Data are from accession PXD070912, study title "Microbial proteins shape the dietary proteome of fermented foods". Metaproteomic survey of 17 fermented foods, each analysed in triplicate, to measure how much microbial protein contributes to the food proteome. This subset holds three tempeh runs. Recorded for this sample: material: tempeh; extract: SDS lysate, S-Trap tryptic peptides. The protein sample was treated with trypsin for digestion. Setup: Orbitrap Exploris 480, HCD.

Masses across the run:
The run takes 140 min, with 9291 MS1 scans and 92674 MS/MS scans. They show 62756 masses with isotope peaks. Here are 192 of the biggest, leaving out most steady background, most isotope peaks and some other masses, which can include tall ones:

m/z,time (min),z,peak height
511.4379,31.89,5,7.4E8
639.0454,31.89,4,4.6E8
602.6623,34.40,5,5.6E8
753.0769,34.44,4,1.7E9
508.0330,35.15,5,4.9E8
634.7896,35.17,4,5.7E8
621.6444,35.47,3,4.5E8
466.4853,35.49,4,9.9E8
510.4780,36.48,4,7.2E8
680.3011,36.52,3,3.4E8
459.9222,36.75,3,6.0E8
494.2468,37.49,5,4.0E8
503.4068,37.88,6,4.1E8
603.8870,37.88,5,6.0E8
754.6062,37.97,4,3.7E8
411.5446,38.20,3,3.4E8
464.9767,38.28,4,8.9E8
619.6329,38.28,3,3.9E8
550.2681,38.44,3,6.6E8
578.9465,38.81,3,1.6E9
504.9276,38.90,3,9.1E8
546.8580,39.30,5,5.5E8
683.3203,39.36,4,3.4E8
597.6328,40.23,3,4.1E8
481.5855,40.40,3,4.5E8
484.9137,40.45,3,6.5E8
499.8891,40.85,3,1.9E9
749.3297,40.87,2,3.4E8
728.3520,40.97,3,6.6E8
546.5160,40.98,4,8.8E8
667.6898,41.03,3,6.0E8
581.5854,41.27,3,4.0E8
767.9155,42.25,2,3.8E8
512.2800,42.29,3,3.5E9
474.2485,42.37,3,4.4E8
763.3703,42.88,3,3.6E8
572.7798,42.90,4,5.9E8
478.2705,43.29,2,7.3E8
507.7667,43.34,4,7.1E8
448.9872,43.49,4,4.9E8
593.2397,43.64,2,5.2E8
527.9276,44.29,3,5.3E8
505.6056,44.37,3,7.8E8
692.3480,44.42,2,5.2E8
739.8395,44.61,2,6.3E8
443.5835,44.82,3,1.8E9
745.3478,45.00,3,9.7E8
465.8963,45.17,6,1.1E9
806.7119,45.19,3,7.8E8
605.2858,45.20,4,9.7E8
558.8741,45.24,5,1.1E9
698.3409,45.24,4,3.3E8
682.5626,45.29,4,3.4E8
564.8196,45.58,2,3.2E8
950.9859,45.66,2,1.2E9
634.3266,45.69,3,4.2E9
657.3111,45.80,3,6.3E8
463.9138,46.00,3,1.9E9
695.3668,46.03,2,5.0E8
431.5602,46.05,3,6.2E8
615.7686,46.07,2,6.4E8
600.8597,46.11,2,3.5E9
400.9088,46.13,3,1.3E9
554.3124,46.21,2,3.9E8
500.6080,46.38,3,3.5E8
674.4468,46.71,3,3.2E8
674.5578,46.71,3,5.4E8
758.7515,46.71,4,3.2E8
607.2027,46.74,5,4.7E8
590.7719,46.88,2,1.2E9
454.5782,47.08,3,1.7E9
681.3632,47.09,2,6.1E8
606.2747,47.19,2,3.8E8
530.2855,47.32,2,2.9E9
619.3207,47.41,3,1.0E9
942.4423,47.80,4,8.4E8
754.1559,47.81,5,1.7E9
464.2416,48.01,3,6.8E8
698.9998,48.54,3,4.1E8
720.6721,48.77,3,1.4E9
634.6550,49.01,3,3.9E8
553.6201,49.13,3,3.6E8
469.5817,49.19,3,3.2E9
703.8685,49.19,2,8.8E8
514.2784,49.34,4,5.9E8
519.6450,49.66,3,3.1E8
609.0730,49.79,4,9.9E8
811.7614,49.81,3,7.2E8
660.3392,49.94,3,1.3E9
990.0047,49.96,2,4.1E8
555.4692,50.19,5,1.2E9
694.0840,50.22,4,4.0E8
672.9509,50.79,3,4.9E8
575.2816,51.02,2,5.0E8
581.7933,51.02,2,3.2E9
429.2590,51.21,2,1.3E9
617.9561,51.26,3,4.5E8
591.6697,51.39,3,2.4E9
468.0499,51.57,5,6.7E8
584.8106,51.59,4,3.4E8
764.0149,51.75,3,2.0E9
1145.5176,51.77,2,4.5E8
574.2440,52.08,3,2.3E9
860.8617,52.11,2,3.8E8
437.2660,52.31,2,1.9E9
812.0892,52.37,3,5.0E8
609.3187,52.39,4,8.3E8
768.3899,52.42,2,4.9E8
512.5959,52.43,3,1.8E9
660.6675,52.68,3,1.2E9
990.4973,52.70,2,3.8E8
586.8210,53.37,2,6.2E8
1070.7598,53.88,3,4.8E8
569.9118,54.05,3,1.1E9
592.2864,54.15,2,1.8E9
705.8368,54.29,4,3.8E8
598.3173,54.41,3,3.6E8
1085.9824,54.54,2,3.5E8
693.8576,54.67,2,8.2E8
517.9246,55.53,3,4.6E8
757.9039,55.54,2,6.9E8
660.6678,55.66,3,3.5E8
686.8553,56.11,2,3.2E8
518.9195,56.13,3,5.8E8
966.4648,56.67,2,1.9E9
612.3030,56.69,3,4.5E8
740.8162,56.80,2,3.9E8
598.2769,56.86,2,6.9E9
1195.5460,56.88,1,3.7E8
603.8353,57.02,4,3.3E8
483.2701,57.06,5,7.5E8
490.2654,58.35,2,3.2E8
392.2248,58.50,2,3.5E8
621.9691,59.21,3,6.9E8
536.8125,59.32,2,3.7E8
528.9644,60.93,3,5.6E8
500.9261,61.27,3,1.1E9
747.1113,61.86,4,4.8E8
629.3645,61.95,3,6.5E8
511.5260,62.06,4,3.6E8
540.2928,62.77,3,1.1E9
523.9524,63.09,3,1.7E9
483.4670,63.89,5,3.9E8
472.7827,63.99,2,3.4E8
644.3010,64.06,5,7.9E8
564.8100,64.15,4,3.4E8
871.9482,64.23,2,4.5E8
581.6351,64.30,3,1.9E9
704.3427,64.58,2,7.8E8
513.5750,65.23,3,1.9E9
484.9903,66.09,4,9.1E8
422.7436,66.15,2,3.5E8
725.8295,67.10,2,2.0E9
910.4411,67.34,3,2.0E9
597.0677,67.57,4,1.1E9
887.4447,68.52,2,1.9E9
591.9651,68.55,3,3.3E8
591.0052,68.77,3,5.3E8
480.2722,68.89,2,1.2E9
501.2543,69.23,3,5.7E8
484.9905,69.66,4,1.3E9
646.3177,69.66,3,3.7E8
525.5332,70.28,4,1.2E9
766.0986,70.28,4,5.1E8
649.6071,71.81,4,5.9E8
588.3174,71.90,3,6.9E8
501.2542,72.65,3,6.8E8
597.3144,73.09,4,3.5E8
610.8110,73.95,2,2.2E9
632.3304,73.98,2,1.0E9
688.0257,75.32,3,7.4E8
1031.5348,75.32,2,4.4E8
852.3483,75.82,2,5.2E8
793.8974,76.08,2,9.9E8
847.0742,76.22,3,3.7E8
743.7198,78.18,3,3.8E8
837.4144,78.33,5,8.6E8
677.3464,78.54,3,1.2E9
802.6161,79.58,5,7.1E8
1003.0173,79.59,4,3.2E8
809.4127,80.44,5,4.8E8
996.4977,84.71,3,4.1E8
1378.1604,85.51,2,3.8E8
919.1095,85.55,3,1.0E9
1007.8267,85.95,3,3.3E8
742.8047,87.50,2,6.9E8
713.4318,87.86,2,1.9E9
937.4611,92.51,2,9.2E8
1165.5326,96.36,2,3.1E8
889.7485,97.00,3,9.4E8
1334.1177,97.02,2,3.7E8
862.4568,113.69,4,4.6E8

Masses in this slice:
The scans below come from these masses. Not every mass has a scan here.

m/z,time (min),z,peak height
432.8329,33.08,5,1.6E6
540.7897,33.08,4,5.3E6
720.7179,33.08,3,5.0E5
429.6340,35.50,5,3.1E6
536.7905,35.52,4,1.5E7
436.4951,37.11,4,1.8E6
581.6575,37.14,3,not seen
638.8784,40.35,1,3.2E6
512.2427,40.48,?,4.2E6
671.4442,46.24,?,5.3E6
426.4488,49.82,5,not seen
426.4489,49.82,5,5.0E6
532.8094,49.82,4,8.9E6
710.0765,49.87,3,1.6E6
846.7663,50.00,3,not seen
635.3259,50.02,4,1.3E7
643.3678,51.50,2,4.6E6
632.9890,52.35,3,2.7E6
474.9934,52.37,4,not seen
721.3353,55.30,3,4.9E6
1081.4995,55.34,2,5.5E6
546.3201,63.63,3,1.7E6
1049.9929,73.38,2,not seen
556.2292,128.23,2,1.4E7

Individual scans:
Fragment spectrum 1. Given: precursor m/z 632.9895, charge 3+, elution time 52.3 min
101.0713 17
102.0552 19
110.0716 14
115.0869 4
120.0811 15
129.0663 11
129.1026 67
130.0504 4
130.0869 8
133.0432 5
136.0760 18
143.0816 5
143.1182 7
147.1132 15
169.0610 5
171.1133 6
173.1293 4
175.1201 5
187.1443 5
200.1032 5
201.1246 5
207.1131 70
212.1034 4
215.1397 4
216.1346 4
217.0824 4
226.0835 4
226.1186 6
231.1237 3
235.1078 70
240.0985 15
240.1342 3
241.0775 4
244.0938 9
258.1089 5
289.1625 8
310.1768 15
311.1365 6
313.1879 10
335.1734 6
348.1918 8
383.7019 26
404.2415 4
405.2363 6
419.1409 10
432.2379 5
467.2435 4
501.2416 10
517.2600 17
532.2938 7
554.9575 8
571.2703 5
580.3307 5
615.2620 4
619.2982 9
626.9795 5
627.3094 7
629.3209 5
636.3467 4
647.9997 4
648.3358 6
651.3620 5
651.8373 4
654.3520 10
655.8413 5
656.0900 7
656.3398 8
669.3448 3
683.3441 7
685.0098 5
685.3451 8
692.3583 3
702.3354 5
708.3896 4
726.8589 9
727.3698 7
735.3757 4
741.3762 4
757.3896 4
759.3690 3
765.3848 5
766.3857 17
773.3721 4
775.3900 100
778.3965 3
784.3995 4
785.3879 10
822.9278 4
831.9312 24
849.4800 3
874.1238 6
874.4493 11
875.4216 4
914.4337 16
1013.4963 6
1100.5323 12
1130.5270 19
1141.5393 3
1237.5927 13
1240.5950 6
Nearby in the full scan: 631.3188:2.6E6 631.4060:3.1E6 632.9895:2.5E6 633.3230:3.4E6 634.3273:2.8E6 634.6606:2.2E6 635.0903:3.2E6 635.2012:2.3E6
Potential peptides:
  SFLPSKHSVEMSSAVYK | 99%
Ion assignments: 147.11 y1, 310.18 y2, 654.35 y6, 785.39 y7, 914.43 y8, 1013.50 y9, 1100.53 y10, 1237.59 y11, 619.30 y11^2, 683.34 y12^2, 726.86 y13^2, 775.39 y14^2, 517.26 y14^3, 831.93 y15^2, 554.96 y15^3, 235.11 b2, 348.19 b3, 129.10 y1-18, 130.09 y1-17, 766.39 y14-18^2, 822.93 y15-18^2, 207.11 a2, 627.31 precursor-17^3, 143.12 internal-AV-28, 171.11 internal-AV, 216.13 internal-SK, 313.19 internal-PSK, 636.35 internal-PSKHSV, 102.06 immonium E, 110.07 immonium H, 120.08 immonium F, 136.08 immonium Y

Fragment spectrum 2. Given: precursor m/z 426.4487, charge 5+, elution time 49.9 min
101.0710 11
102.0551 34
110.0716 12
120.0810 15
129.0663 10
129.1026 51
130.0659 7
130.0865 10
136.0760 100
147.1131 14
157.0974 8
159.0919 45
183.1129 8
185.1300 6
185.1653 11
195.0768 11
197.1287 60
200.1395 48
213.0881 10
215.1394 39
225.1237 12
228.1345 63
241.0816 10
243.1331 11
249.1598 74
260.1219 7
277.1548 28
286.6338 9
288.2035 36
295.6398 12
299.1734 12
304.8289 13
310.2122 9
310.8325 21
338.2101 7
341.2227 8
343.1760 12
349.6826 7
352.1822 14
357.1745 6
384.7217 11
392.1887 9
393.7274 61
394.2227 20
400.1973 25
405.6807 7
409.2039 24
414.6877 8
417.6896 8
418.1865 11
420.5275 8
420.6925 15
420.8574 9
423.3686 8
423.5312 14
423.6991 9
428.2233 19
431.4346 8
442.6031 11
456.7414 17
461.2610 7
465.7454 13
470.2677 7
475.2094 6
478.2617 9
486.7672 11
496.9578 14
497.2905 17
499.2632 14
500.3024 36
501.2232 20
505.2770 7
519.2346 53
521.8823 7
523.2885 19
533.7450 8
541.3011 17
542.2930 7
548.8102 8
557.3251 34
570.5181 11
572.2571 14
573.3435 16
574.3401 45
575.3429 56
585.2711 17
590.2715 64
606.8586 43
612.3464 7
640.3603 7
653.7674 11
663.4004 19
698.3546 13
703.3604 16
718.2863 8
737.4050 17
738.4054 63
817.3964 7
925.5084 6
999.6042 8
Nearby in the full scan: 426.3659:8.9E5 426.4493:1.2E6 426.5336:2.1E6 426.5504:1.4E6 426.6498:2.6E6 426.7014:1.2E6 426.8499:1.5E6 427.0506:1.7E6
Potential peptides:
  IPAGTTVYLVNPDKKKDLR | 90%
Ion assignments: 288.20 y2, 999.60 y8, 500.30 y8^2, 557.33 y9^2, 606.86 y10^2, 663.40 y11^2, 442.60 y11^3, 496.96 y12^3, 541.30 b6, 548.81 y9-17^2, 523.29 b6-18, 136.08 immonium Y, 497.29 y12^3 13C

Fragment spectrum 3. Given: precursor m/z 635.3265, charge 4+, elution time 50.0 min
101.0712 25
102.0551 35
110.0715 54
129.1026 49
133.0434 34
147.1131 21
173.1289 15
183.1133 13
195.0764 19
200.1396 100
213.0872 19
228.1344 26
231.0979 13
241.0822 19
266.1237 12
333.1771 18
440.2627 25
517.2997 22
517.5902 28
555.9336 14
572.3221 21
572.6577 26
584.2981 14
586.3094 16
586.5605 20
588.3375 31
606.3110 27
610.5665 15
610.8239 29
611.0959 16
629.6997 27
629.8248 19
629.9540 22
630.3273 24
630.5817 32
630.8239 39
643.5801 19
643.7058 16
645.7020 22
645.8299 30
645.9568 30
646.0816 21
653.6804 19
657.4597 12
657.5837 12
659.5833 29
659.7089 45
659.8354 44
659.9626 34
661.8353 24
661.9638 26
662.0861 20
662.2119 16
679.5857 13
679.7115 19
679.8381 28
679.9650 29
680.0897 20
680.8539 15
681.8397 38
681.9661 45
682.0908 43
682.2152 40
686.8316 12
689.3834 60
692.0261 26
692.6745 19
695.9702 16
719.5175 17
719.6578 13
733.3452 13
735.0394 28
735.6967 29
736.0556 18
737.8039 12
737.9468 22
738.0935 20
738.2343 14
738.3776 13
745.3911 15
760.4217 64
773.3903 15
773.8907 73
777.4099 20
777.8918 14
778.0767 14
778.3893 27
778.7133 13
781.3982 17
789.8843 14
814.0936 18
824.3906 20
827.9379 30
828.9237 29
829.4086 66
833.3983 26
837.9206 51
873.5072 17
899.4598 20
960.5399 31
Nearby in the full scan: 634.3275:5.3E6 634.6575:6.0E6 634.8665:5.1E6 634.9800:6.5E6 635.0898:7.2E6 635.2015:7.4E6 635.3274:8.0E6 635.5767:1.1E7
Potential peptides:
  HQEENKGNDKPSTISLATAAIADK | 90%
Ion assignments: 147.11 y1, 333.18 y3, 517.30 y5, 588.34 y6, 689.38 y7, 760.42 y8, 873.51 y9, 960.54 y10, 266.12 b2, 733.35 b13^2, 789.88 b14^2, 833.40 b15^2, 555.93 b15^3, 129.10 y1-18, 824.39 b15-18^2, 630.82 precursor-18^4, 101.07 immonium Q, 102.06 immonium E, 110.07 immonium H

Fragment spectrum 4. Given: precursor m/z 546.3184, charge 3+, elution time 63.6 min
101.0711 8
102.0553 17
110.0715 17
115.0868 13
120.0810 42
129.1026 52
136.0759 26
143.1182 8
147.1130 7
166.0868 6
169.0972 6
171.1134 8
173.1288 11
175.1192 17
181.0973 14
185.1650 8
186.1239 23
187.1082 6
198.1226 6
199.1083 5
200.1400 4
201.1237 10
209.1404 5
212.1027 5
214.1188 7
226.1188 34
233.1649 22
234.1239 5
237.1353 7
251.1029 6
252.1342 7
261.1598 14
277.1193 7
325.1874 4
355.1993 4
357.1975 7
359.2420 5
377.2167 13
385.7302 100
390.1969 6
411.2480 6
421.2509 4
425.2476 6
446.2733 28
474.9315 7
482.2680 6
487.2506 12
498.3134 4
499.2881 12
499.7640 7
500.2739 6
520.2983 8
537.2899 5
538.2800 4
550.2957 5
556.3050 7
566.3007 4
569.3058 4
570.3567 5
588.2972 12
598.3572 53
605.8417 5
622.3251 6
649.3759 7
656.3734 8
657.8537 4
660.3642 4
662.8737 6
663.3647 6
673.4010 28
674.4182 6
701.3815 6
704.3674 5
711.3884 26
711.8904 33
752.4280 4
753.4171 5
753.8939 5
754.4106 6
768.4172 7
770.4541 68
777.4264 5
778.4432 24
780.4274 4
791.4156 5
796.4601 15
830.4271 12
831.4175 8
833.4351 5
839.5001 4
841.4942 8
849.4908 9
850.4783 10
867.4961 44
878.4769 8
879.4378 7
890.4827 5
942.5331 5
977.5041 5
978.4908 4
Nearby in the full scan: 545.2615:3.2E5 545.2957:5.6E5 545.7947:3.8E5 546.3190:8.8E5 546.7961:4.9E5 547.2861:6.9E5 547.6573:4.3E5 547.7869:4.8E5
Potential peptides:
  KGELAVPTAPQVSLAR | 99%
Ion assignments: 175.12 y1, 359.24 y3, 446.27 y4, 673.40 y6, 770.45 y7, 385.73 y7^2, 841.49 y8, 421.25 y8^2, 942.53 y9, 520.30 y10^2, 186.12 b2, 499.29 b5, 598.36 b6, 796.46 b8, 867.50 b9, 656.37 y6-17, 377.22 y7-17^2, 169.10 b2-17, 778.44 b8-18, 849.49 b9-18, 425.25 b9-18^2, 839.50 a9, 143.12 internal-AV-28, 171.11 internal-AV, 173.13 internal-SL-28, 181.10 internal-PT-18, 187.11 internal-VS, 198.12 internal-PQ-28, 199.11 internal-PT, 201.12 internal-SL, 226.12 internal-PQ, 325.19 internal-PQV, 101.07 immonium Q, 102.06 immonium E

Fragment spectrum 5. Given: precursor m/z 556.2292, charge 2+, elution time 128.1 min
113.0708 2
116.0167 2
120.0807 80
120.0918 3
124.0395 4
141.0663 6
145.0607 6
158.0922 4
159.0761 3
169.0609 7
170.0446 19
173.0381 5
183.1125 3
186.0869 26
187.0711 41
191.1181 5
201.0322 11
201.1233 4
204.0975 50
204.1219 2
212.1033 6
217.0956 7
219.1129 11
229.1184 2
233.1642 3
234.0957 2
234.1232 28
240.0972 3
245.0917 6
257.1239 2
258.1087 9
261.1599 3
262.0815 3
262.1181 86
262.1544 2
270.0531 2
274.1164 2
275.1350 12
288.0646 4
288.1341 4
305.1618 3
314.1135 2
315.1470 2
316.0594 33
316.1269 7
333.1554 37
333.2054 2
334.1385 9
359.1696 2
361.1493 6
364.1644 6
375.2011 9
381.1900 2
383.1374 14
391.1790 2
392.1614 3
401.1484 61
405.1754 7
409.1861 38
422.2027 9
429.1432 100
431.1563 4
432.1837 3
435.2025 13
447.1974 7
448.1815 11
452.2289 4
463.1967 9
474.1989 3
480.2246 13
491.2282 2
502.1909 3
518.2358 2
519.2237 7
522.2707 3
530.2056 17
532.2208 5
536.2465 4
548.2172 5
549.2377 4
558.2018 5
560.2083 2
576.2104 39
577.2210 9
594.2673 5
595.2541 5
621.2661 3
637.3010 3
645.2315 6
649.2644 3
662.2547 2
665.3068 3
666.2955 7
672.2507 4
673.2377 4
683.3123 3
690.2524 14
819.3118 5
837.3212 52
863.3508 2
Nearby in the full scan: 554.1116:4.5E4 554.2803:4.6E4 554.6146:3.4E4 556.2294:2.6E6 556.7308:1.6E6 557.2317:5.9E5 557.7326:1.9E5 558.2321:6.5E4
Potential peptides:
  C(pyrocam)GDLFNFANA | 75%
Ion assignments: 204.10 y2, 275.14 y3, 422.20 y4, 536.25 y5, 683.31 y6, 201.03 b2, 316.06 b3, 429.14 b4, 576.21 b5, 690.25 b6, 837.32 b7, 186.09 y2-18, 187.07 y2-17, 257.12 y3-18, 258.11 y3-17, 405.18 y4-17, 519.22 y5-17, 558.20 b5-18, 819.31 b7-18, 116.02 a1, 173.04 a2, 288.06 a3, 401.15 a4, 548.22 a5, 662.25 a6, 191.12 internal-FA-28, 201.12 internal-DL-28, 219.11 internal-FA, 229.12 internal-DL, 233.16 internal-LF-28, 234.12 internal-FN-28, 261.16 internal-LF, 262.12 internal-FN, 333.16 internal-NFA, 375.20 internal-LFN, 409.19 internal-FNF, 447.20 internal-NFAN, 480.22 internal-FNFA, 522.27 internal-LFNF, 120.08 immonium F

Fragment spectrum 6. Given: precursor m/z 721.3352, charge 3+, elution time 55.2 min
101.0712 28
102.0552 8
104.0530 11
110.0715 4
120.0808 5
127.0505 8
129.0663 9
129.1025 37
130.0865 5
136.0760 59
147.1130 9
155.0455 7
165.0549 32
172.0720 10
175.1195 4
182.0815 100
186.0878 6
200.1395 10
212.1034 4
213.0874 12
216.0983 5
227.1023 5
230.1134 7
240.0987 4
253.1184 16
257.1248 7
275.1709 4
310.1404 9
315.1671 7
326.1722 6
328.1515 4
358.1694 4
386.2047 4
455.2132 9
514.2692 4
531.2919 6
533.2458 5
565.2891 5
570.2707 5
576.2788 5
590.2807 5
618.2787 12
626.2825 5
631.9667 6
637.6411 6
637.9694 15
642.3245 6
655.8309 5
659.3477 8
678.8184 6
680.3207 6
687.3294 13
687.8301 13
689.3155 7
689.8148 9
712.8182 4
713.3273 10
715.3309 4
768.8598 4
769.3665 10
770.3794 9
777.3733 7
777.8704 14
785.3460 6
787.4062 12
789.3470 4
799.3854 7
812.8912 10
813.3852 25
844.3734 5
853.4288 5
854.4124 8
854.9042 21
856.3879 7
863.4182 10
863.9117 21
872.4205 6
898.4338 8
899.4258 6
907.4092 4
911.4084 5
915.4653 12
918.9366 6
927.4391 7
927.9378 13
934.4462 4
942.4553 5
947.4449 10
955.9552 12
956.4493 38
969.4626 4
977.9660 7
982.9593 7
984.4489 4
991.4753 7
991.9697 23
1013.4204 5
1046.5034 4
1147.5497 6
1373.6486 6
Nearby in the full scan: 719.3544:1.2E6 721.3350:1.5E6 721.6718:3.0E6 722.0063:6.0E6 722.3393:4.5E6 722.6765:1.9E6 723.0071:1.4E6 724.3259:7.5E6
Potential peptides:
  GNPDIEYPETMQQQQQQK | 99%
Ion assignments: 147.11 y1, 275.17 y2, 531.29 y4, 659.35 y5, 787.41 y6, 915.47 y7, 1046.50 y8, 1147.55 y9, 1373.65 y11, 687.33 y11^2, 768.86 y12^2, 947.44 y15^2, 172.07 b2, 626.28 b6, 789.35 b7, 129.10 y1-18, 130.09 y1-17, 386.20 y3-17, 642.32 y5-17, 770.38 y6-17, 898.43 y7-17, 678.82 y11-17^2, 155.05 b2-17, 715.33 precursor-18^3, 310.14 internal-PET-18, 326.17 internal-PDI, 328.15 internal-PET, 455.21 internal-PDIE, 618.28 internal-PDIEY, 101.07 immonium Q, 102.06 immonium E, 104.05 immonium M, 136.08 immonium Y, 687.83 y11^2 13C

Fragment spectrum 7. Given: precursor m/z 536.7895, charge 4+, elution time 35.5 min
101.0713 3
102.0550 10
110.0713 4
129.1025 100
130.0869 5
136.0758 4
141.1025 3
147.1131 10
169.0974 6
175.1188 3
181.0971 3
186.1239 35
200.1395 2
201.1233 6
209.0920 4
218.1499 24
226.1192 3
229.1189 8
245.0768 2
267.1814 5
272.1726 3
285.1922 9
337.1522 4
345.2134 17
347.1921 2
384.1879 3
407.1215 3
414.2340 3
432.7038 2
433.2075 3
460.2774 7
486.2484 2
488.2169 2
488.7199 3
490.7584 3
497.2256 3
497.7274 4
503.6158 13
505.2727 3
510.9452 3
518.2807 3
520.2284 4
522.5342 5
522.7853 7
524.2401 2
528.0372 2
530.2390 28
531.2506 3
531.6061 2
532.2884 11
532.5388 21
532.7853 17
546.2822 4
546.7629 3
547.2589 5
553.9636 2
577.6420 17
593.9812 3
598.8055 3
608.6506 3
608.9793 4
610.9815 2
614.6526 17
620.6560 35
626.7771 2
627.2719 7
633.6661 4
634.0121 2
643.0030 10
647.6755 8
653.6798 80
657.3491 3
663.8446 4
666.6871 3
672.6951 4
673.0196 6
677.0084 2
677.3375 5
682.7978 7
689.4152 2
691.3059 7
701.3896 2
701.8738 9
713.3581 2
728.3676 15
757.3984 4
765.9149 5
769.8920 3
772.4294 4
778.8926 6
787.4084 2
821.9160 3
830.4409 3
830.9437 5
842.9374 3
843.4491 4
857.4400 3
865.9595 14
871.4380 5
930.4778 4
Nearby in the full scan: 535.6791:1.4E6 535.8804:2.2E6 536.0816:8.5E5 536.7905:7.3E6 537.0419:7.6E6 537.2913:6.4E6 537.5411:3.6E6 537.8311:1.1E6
Potential peptides:
  GKVEAEKARPMEETKLEAK | 99%
Ion assignments: 147.11 y1, 218.15 y2, 347.19 y3, 460.28 y4, 689.42 y6, 345.21 y6^2, 701.87 y12^2, 765.91 y13^2, 510.95 y13^3, 830.44 y14^2, 553.96 y14^3, 865.96 y15^2, 577.64 y15^3, 930.48 y16^2, 620.66 y16^3, 653.68 y17^3, 522.53 y18^4, 186.12 b2, 285.19 b3, 414.23 b4, 663.84 b12^2, 728.37 b13^2, 778.89 b14^2, 842.94 b15^2, 643.00 b17^3, 666.69 b18^3, 129.10 y1-18, 130.09 y1-17, 200.14 y2-18, 201.12 y2-17, 657.35 y11-18^2, 857.44 y15-17^2, 169.10 b2-17, 267.18 b3-18, 769.89 b14-18^2, 532.29 precursor-18^4, 532.54 precursor-17^4, 229.12 internal-VE, 102.06 immonium E, 522.79 y18^4 13C, 532.79 precursor-17^4 13C, 830.94 y14^2 13C

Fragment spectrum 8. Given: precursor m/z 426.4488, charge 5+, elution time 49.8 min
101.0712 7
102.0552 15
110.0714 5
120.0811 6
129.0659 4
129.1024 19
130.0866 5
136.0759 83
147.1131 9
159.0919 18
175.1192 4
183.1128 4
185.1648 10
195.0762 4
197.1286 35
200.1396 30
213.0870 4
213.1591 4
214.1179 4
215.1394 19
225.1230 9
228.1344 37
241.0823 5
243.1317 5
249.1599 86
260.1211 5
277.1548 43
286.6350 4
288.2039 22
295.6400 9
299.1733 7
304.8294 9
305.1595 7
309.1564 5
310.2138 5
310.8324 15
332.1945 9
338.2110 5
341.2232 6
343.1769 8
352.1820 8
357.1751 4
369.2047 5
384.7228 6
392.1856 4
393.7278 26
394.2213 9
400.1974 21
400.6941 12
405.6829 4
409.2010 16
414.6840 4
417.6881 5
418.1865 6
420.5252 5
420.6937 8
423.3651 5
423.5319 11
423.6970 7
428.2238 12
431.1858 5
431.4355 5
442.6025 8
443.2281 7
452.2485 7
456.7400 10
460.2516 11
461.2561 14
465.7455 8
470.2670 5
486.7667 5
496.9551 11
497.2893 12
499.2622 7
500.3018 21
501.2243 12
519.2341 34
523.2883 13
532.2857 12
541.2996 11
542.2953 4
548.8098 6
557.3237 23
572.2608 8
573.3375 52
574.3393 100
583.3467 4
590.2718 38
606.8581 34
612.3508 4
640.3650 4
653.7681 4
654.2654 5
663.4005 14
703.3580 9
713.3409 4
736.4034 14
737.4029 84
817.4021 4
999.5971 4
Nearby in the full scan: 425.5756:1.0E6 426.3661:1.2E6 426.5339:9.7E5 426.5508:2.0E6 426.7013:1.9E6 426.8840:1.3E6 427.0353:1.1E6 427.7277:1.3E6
Same precursor as scan 2 and at about the same time. Recurring here: scan 2's y2, y8, y8^2, y9^2, y10^2, y11^2, y11^3 and y12^3.
Potential peptides:
  IPAGTTVYLVNPDKKKDLR | 90%
Ion assignments: 175.12 y1, 288.20 y2, 999.60 y8, 500.30 y8^2, 557.32 y9^2, 606.86 y10^2, 663.40 y11^2, 442.60 y11^3, 496.96 y12^3, 541.30 b6, 640.37 b7, 548.81 y9-17^2, 523.29 b6-18, 136.08 immonium Y, 497.29 y12^3 13C

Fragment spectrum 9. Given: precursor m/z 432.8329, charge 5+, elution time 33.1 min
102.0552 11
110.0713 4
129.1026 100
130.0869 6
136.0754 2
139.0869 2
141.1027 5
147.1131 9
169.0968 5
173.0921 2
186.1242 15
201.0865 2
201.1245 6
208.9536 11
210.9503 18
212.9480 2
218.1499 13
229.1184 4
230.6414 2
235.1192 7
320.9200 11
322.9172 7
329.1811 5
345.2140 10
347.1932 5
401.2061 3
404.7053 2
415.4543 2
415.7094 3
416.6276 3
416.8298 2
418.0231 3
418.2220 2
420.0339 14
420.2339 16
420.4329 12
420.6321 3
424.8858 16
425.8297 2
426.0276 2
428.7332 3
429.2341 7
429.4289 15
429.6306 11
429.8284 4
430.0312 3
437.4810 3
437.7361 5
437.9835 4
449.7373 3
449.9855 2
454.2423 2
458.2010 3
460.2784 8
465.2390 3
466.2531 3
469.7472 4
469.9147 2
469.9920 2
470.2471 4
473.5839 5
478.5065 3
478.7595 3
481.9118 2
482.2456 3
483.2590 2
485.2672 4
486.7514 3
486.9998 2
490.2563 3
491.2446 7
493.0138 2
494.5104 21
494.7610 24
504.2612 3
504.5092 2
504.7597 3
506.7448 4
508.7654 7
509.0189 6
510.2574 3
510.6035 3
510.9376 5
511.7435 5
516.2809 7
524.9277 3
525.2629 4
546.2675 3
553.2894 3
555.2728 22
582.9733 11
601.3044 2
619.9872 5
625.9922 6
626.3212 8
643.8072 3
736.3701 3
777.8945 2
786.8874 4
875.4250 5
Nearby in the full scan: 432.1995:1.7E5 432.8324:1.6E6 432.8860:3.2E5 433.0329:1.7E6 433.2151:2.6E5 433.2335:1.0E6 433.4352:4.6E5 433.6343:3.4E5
Relative to scan 7, this peptide measures about 16.00 Da heavier. The peaks in common include that scan's b2, y1, y2, y3, y4 and y6^2. Moved by the same mass, divided by the ion's charge: scan 7's b13^2 to 736.37, b14^2 to 786.89, y13^3 to 516.28, y15^3 to 582.97, y16^3 to 625.99.
Potential peptides:
  GKVEAEKARPM(ox)EETKLEAK | 99%
Ion assignments: 147.11 y1, 218.15 y2, 347.19 y3, 460.28 y4, 230.64 y4^2, 345.21 y6^2, 473.58 y12^3, 516.28 y13^3, 582.97 y15^3, 625.99 y16^3, 186.12 b2, 485.27 b5, 736.37 b13^2, 491.24 b13^3, 786.89 b14^2, 524.93 b14^3, 129.10 y1-18, 130.09 y1-17, 201.12 y2-17, 329.18 y3-18, 169.10 b2-17, 777.89 b14-18^2, 420.03 precursor-64^5, 429.23 precursor-18^5, 429.43 precursor-17^5, 102.06 immonium E, 420.23 precursor-64^5 13C, 420.43 precursor-64^5 13C2, 420.63 precursor-64^5 13C3, 429.63 precursor-17^5 13C, 429.83 precursor-17^5 13C2, 430.03 precursor-17^5 13C3, 525.26 b14^3 13C, 626.32 y16^3 13C

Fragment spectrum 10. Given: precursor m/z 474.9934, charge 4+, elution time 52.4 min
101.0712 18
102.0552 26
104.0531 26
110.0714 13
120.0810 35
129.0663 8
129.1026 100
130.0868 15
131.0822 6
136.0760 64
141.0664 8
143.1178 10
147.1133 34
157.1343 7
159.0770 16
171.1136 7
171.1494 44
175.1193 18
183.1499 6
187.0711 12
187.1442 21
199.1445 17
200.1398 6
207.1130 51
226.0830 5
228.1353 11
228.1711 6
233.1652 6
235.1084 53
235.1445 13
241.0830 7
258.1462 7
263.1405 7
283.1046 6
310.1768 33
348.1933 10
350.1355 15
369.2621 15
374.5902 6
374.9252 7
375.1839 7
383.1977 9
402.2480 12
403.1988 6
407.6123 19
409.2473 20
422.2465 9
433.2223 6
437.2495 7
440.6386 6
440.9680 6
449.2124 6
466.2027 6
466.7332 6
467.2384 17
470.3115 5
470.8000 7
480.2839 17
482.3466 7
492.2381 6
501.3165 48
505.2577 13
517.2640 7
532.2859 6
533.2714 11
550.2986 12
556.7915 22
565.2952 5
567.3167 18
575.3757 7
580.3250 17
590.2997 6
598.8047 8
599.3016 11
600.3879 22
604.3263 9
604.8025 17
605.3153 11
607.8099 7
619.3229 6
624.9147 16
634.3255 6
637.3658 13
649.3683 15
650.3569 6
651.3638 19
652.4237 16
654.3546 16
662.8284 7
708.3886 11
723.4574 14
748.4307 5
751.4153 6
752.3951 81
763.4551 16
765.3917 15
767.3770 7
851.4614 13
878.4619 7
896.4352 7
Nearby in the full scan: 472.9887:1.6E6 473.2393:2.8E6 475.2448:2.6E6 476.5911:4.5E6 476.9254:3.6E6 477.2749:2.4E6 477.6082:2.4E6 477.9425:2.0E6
Same neutral mass as scan 1, in a different charge state and at about the same time. Shared peaks include scan 1's b2, b3, y1, y2, y6 and y14^3.
Potential peptides:
  SFLPSKHSVEMSSAVYK | 99%
Ion assignments: 147.11 y1, 310.18 y2, 409.25 y3, 480.28 y4, 567.32 y5, 654.35 y6, 517.26 y14^3, 235.11 b2, 348.19 b3, 556.79 b10^2, 129.10 y1-18, 130.09 y1-17, 767.38 y7-18, 449.21 y8-17^2, 207.11 a2, 258.15 internal-SAV, 102.06 immonium E, 104.05 immonium M, 110.07 immonium H, 120.08 immonium F, 136.08 immonium Y

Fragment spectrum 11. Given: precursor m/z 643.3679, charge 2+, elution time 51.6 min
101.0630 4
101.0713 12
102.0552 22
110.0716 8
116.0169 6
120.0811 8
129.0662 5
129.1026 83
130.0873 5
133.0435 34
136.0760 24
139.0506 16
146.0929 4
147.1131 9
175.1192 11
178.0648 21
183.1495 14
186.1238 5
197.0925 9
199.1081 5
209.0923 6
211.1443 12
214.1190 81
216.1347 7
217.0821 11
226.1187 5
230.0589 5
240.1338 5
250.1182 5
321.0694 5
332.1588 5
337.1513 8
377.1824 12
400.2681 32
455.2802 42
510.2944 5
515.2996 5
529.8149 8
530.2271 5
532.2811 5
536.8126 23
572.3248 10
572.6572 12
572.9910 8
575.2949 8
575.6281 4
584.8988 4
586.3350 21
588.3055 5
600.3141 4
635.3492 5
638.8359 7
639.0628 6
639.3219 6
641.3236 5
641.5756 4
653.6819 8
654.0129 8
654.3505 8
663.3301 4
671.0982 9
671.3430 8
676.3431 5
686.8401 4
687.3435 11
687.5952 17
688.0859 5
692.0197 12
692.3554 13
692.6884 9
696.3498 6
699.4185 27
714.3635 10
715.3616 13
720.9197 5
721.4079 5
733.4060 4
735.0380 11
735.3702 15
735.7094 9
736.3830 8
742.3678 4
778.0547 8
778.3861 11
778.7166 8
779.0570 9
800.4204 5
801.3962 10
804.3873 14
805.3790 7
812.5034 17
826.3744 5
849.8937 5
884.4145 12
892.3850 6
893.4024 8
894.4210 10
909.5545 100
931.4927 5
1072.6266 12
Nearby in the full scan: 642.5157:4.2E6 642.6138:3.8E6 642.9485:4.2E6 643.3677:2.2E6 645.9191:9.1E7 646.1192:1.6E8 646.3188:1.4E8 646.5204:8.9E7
Potential peptides:
  VNYPIIADPKR | 99%
Ion assignments: 175.12 y1, 400.27 y3, 515.30 y4, 586.34 y5, 699.42 y6, 812.50 y7, 909.55 y8, 455.28 y8^2, 1072.63 y9, 536.81 y9^2, 214.12 b2, 377.18 b3, 197.09 b2-17, 186.12 a2, 510.29 internal-PIIAD, 136.08 immonium Y

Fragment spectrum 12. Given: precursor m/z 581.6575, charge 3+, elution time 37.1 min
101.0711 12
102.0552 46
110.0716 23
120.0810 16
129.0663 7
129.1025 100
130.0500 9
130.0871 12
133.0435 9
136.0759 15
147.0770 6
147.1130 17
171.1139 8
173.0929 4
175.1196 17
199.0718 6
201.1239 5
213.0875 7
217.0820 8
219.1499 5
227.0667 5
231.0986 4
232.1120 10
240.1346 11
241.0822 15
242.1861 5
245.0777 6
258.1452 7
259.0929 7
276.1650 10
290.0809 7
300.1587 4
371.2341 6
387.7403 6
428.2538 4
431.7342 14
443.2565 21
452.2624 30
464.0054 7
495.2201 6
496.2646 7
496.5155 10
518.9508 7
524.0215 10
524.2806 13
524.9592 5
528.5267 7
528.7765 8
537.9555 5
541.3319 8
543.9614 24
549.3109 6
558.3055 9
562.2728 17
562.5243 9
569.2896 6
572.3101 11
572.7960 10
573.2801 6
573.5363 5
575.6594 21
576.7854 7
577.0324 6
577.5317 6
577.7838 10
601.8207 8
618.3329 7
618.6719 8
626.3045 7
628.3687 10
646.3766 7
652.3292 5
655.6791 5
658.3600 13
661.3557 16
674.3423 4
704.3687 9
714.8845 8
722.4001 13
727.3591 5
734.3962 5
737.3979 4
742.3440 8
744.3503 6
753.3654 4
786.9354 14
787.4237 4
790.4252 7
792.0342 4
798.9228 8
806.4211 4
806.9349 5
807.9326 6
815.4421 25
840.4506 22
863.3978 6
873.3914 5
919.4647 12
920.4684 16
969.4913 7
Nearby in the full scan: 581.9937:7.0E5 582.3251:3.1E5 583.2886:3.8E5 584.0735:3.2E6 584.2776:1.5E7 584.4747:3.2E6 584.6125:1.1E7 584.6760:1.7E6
Potential peptides:
  IGEKLSPDEKEKIEK | 99%
Ion assignments: 147.11 y1, 646.38 y5, 387.74 y6^2, 452.26 y7^2, 558.31 y9^2, 601.82 y10^2, 658.36 y11^2, 722.40 y12^2, 786.94 y13^2, 524.96 y13^3, 815.44 y14^2, 543.96 y14^3, 171.11 b2, 300.16 b3, 428.25 b4, 541.33 b5, 628.37 b6, 840.45 b8, 969.49 b9, 734.40 b13^2, 798.92 b14^2, 129.10 y1-18, 130.09 y1-17, 258.15 y2-18, 371.23 y3-18, 443.26 y7-18^2, 806.42 y14-18^2, 806.93 y14-17^2, 790.43 b14-17^2, 575.66 precursor-18^3, 727.36 internal-PDEKEK, 102.06 immonium E

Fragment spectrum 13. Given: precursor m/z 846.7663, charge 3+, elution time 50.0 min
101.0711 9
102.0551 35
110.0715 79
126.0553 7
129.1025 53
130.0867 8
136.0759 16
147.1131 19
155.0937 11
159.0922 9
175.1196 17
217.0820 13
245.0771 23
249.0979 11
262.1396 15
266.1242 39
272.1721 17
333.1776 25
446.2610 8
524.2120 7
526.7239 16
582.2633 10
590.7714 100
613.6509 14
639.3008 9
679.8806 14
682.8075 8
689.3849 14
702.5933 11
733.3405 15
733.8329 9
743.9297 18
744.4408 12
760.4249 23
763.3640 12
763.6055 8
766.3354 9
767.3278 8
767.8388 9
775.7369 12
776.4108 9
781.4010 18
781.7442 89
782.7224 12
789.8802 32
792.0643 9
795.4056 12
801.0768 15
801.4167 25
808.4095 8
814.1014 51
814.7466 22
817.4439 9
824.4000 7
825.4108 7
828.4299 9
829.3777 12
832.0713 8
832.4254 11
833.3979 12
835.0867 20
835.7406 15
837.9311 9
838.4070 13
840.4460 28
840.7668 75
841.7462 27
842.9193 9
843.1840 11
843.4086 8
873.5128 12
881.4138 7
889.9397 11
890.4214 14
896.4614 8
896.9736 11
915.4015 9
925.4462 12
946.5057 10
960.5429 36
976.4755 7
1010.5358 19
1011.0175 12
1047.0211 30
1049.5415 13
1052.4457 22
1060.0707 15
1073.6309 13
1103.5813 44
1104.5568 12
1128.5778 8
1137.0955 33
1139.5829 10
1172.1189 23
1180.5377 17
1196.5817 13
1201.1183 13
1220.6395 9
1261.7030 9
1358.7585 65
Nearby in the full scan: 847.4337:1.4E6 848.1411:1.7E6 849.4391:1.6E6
Same neutral mass as scan 3, at another charge and at about the same time. Recurring here: that scan's b14^2, b15^2, y1, y3, y7, y8, y9 and y10.
Potential peptides:
  HQEENKGNDKPSTISLATAAIADK | 99%
Ion assignments: 147.11 y1, 262.14 y2, 333.18 y3, 446.26 y4, 689.38 y7, 760.42 y8, 873.51 y9, 960.54 y10, 1073.63 y11, 1261.70 y13, 1358.76 y14, 679.88 y14^2, 743.93 y15^2, 1137.10 y22^2, 1201.12 y23^2, 801.08 y23^3, 266.12 b2, 524.21 b4, 1052.45 b9, 526.72 b9^2, 1180.54 b10, 590.77 b10^2, 639.30 b11^2, 682.81 b12^2, 733.34 b13^2, 789.88 b14^2, 833.40 b15^2, 889.94 b16^2, 1047.02 b20^2, 1196.58 b23^2, 129.10 y1-18, 130.09 y1-17, 1128.58 y22-17^2, 249.10 b2-17, 582.26 b10-17^2, 824.40 b15-18^2, 840.77 precursor-18^3, 101.07 immonium Q, 102.06 immonium E, 110.07 immonium H, 801.42 y23^3 13C

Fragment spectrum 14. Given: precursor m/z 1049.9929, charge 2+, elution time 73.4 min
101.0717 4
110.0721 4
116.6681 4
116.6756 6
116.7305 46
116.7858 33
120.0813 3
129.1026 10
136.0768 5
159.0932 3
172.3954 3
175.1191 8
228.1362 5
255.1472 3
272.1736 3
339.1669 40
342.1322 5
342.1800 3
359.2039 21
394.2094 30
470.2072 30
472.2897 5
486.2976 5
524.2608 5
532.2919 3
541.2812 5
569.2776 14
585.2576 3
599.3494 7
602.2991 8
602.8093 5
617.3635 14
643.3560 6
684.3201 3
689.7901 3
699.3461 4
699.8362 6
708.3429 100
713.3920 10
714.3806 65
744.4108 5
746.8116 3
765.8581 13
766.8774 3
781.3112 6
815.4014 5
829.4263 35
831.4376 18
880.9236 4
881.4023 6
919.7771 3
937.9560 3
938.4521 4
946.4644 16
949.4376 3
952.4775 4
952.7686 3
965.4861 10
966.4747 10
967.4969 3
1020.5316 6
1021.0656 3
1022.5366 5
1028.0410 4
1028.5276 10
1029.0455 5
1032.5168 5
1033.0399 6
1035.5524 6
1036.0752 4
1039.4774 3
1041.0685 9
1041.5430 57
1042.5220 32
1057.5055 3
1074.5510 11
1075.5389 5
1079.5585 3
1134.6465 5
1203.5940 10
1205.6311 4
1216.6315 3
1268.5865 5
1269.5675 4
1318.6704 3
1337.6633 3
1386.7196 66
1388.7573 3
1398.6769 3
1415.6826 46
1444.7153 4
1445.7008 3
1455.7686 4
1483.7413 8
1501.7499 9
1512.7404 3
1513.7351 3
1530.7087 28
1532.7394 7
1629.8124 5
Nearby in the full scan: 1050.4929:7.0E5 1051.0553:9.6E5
Potential peptides:
  (pyro)-QLNMVDPDEKDSTGNLPSR | 98%
Ion assignments: 175.12 y1, 359.20 y3, 472.29 y4, 643.36 y6, 744.41 y7, 831.44 y8, 946.46 y9, 1074.55 y10, 1203.59 y11, 602.30 y11^2, 1415.68 y13, 708.34 y13^2, 1530.71 y14, 765.86 y14^2, 815.40 y15^2, 880.92 y16^2, 339.17 b3, 470.21 b4, 569.28 b5, 342.18 y3-17, 1398.68 y13-17, 699.35 y13-18^2, 699.84 y13-17^2, 541.28 a5, 342.13 internal-PDE, 585.26 internal-PDEKD, 101.07 immonium Q

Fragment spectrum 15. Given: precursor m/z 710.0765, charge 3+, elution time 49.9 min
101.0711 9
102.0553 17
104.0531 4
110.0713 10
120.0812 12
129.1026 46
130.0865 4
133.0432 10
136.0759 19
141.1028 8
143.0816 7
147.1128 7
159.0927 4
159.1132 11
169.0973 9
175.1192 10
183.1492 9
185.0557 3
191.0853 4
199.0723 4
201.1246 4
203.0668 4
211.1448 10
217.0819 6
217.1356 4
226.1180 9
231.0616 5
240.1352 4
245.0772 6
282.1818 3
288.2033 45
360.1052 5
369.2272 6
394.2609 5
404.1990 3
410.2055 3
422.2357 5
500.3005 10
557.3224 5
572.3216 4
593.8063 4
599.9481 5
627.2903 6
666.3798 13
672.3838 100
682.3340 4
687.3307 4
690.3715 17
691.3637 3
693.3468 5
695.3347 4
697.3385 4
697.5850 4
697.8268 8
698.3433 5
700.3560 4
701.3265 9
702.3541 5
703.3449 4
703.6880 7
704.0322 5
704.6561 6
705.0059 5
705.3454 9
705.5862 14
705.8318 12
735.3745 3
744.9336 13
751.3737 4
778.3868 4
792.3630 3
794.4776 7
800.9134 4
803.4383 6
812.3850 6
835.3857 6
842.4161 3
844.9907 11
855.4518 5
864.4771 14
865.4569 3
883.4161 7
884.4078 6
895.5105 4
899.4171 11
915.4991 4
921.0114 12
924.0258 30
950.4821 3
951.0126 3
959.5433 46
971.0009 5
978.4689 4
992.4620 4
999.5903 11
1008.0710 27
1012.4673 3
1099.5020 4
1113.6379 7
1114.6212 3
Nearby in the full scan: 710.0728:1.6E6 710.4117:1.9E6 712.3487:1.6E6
Same neutral mass as scan 8, in a different charge state and at about the same time. Shared peaks include that scan's y1, y2, y8, y8^2 and y9^2.
Potential peptides:
  IPAGTTVYLVNPDKKKDLR | 99%
Ion assignments: 175.12 y1, 288.20 y2, 394.26 y6^2, 999.59 y8, 500.30 y8^2, 1113.64 y9, 557.32 y9^2, 744.93 y12^2, 844.99 y14^2, 895.51 y15^2, 924.03 y16^2, 959.54 y17^2, 1008.07 y18^2, 672.38 y18^3, 211.14 b2, 282.18 b3, 803.44 b8, 921.01 b17^2, 422.24 b5-18, 183.15 a2, 226.12 internal-PAG, 136.08 immonium Y

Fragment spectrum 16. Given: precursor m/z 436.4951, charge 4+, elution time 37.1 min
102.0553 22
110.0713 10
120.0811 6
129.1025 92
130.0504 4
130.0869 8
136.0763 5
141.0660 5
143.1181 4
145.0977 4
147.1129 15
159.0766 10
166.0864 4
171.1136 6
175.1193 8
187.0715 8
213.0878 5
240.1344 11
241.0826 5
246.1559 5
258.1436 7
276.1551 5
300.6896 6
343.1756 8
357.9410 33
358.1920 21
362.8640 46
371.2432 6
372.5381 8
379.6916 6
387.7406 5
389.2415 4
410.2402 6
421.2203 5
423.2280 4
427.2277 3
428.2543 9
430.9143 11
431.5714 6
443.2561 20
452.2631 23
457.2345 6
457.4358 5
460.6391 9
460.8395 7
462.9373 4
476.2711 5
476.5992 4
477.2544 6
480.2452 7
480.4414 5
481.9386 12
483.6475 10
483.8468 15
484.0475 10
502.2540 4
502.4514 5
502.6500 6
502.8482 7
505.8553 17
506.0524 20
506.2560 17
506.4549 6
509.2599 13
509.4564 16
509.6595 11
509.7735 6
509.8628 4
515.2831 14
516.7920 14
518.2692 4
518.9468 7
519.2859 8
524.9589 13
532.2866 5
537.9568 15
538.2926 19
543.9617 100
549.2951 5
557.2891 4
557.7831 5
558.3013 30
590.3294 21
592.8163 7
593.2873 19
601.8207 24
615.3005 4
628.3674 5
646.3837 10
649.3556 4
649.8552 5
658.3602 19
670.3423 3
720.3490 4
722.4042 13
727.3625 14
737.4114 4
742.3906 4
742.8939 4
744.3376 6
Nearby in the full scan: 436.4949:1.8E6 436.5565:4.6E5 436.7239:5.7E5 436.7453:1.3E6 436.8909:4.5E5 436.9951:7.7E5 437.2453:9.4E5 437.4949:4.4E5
The same neutral mass as scan 12, in a different charge state and at about the same time. The peaks in common include that scan's y6^2, y7^2, y9^2, y10^2, y11^2, y12^2, y13^3 and y14^3.
Potential peptides:
  IGEKLSPDEKEKIEK | 99%
Ion assignments: 147.11 y1, 276.16 y2, 389.24 y3, 646.38 y5, 387.74 y6^2, 452.26 y7^2, 509.77 y8^2, 558.30 y9^2, 372.54 y9^3, 601.82 y10^2, 658.36 y11^2, 722.40 y12^2, 481.94 y12^3, 524.96 y13^3, 543.96 y14^3, 171.11 b2, 428.25 b4, 628.37 b6, 549.30 b10^2, 129.10 y1-18, 130.09 y1-17, 258.14 y2-18, 443.26 y7-18^2, 592.82 y10-18^2, 649.36 y11-18^2, 649.86 y11-17^2, 410.24 b4-18, 143.12 a2, 515.28 internal-EKEK, 727.36 internal-PDEKEK, 102.06 immonium E

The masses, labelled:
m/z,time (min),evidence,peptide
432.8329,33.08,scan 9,GKVEAEKARPM(ox)EETKLEAK
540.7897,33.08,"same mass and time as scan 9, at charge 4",GKVEAEKARPM(ox)EETKLEAK
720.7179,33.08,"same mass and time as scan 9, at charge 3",GKVEAEKARPM(ox)EETKLEAK
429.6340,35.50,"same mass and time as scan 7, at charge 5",GKVEAEKARPMEETKLEAK
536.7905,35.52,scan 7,GKVEAEKARPMEETKLEAK
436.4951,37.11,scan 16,IGEKLSPDEKEKIEK
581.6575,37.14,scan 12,IGEKLSPDEKEKIEK
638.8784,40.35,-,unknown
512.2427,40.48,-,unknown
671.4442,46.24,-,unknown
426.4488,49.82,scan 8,IPAGTTVYLVNPDKKKDLR
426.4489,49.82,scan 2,IPAGTTVYLVNPDKKKDLR
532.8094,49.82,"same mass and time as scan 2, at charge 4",IPAGTTVYLVNPDKKKDLR
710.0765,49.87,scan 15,IPAGTTVYLVNPDKKKDLR
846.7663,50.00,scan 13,HQEENKGNDKPSTISLATAAIADK
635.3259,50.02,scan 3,HQEENKGNDKPSTISLATAAIADK
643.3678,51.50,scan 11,VNYPIIADPKR
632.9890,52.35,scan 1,SFLPSKHSVEMSSAVYK
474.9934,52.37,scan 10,SFLPSKHSVEMSSAVYK
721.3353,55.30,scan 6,GNPDIEYPETMQQQQQQK
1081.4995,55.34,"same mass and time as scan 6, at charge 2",GNPDIEYPETMQQQQQQK
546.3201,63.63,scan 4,KGELAVPTAPQVSLAR
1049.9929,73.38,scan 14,(pyro)-QLNMVDPDEKDSTGNLPSR
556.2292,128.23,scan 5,C(pyrocam)GDLFNFANA (uncertain)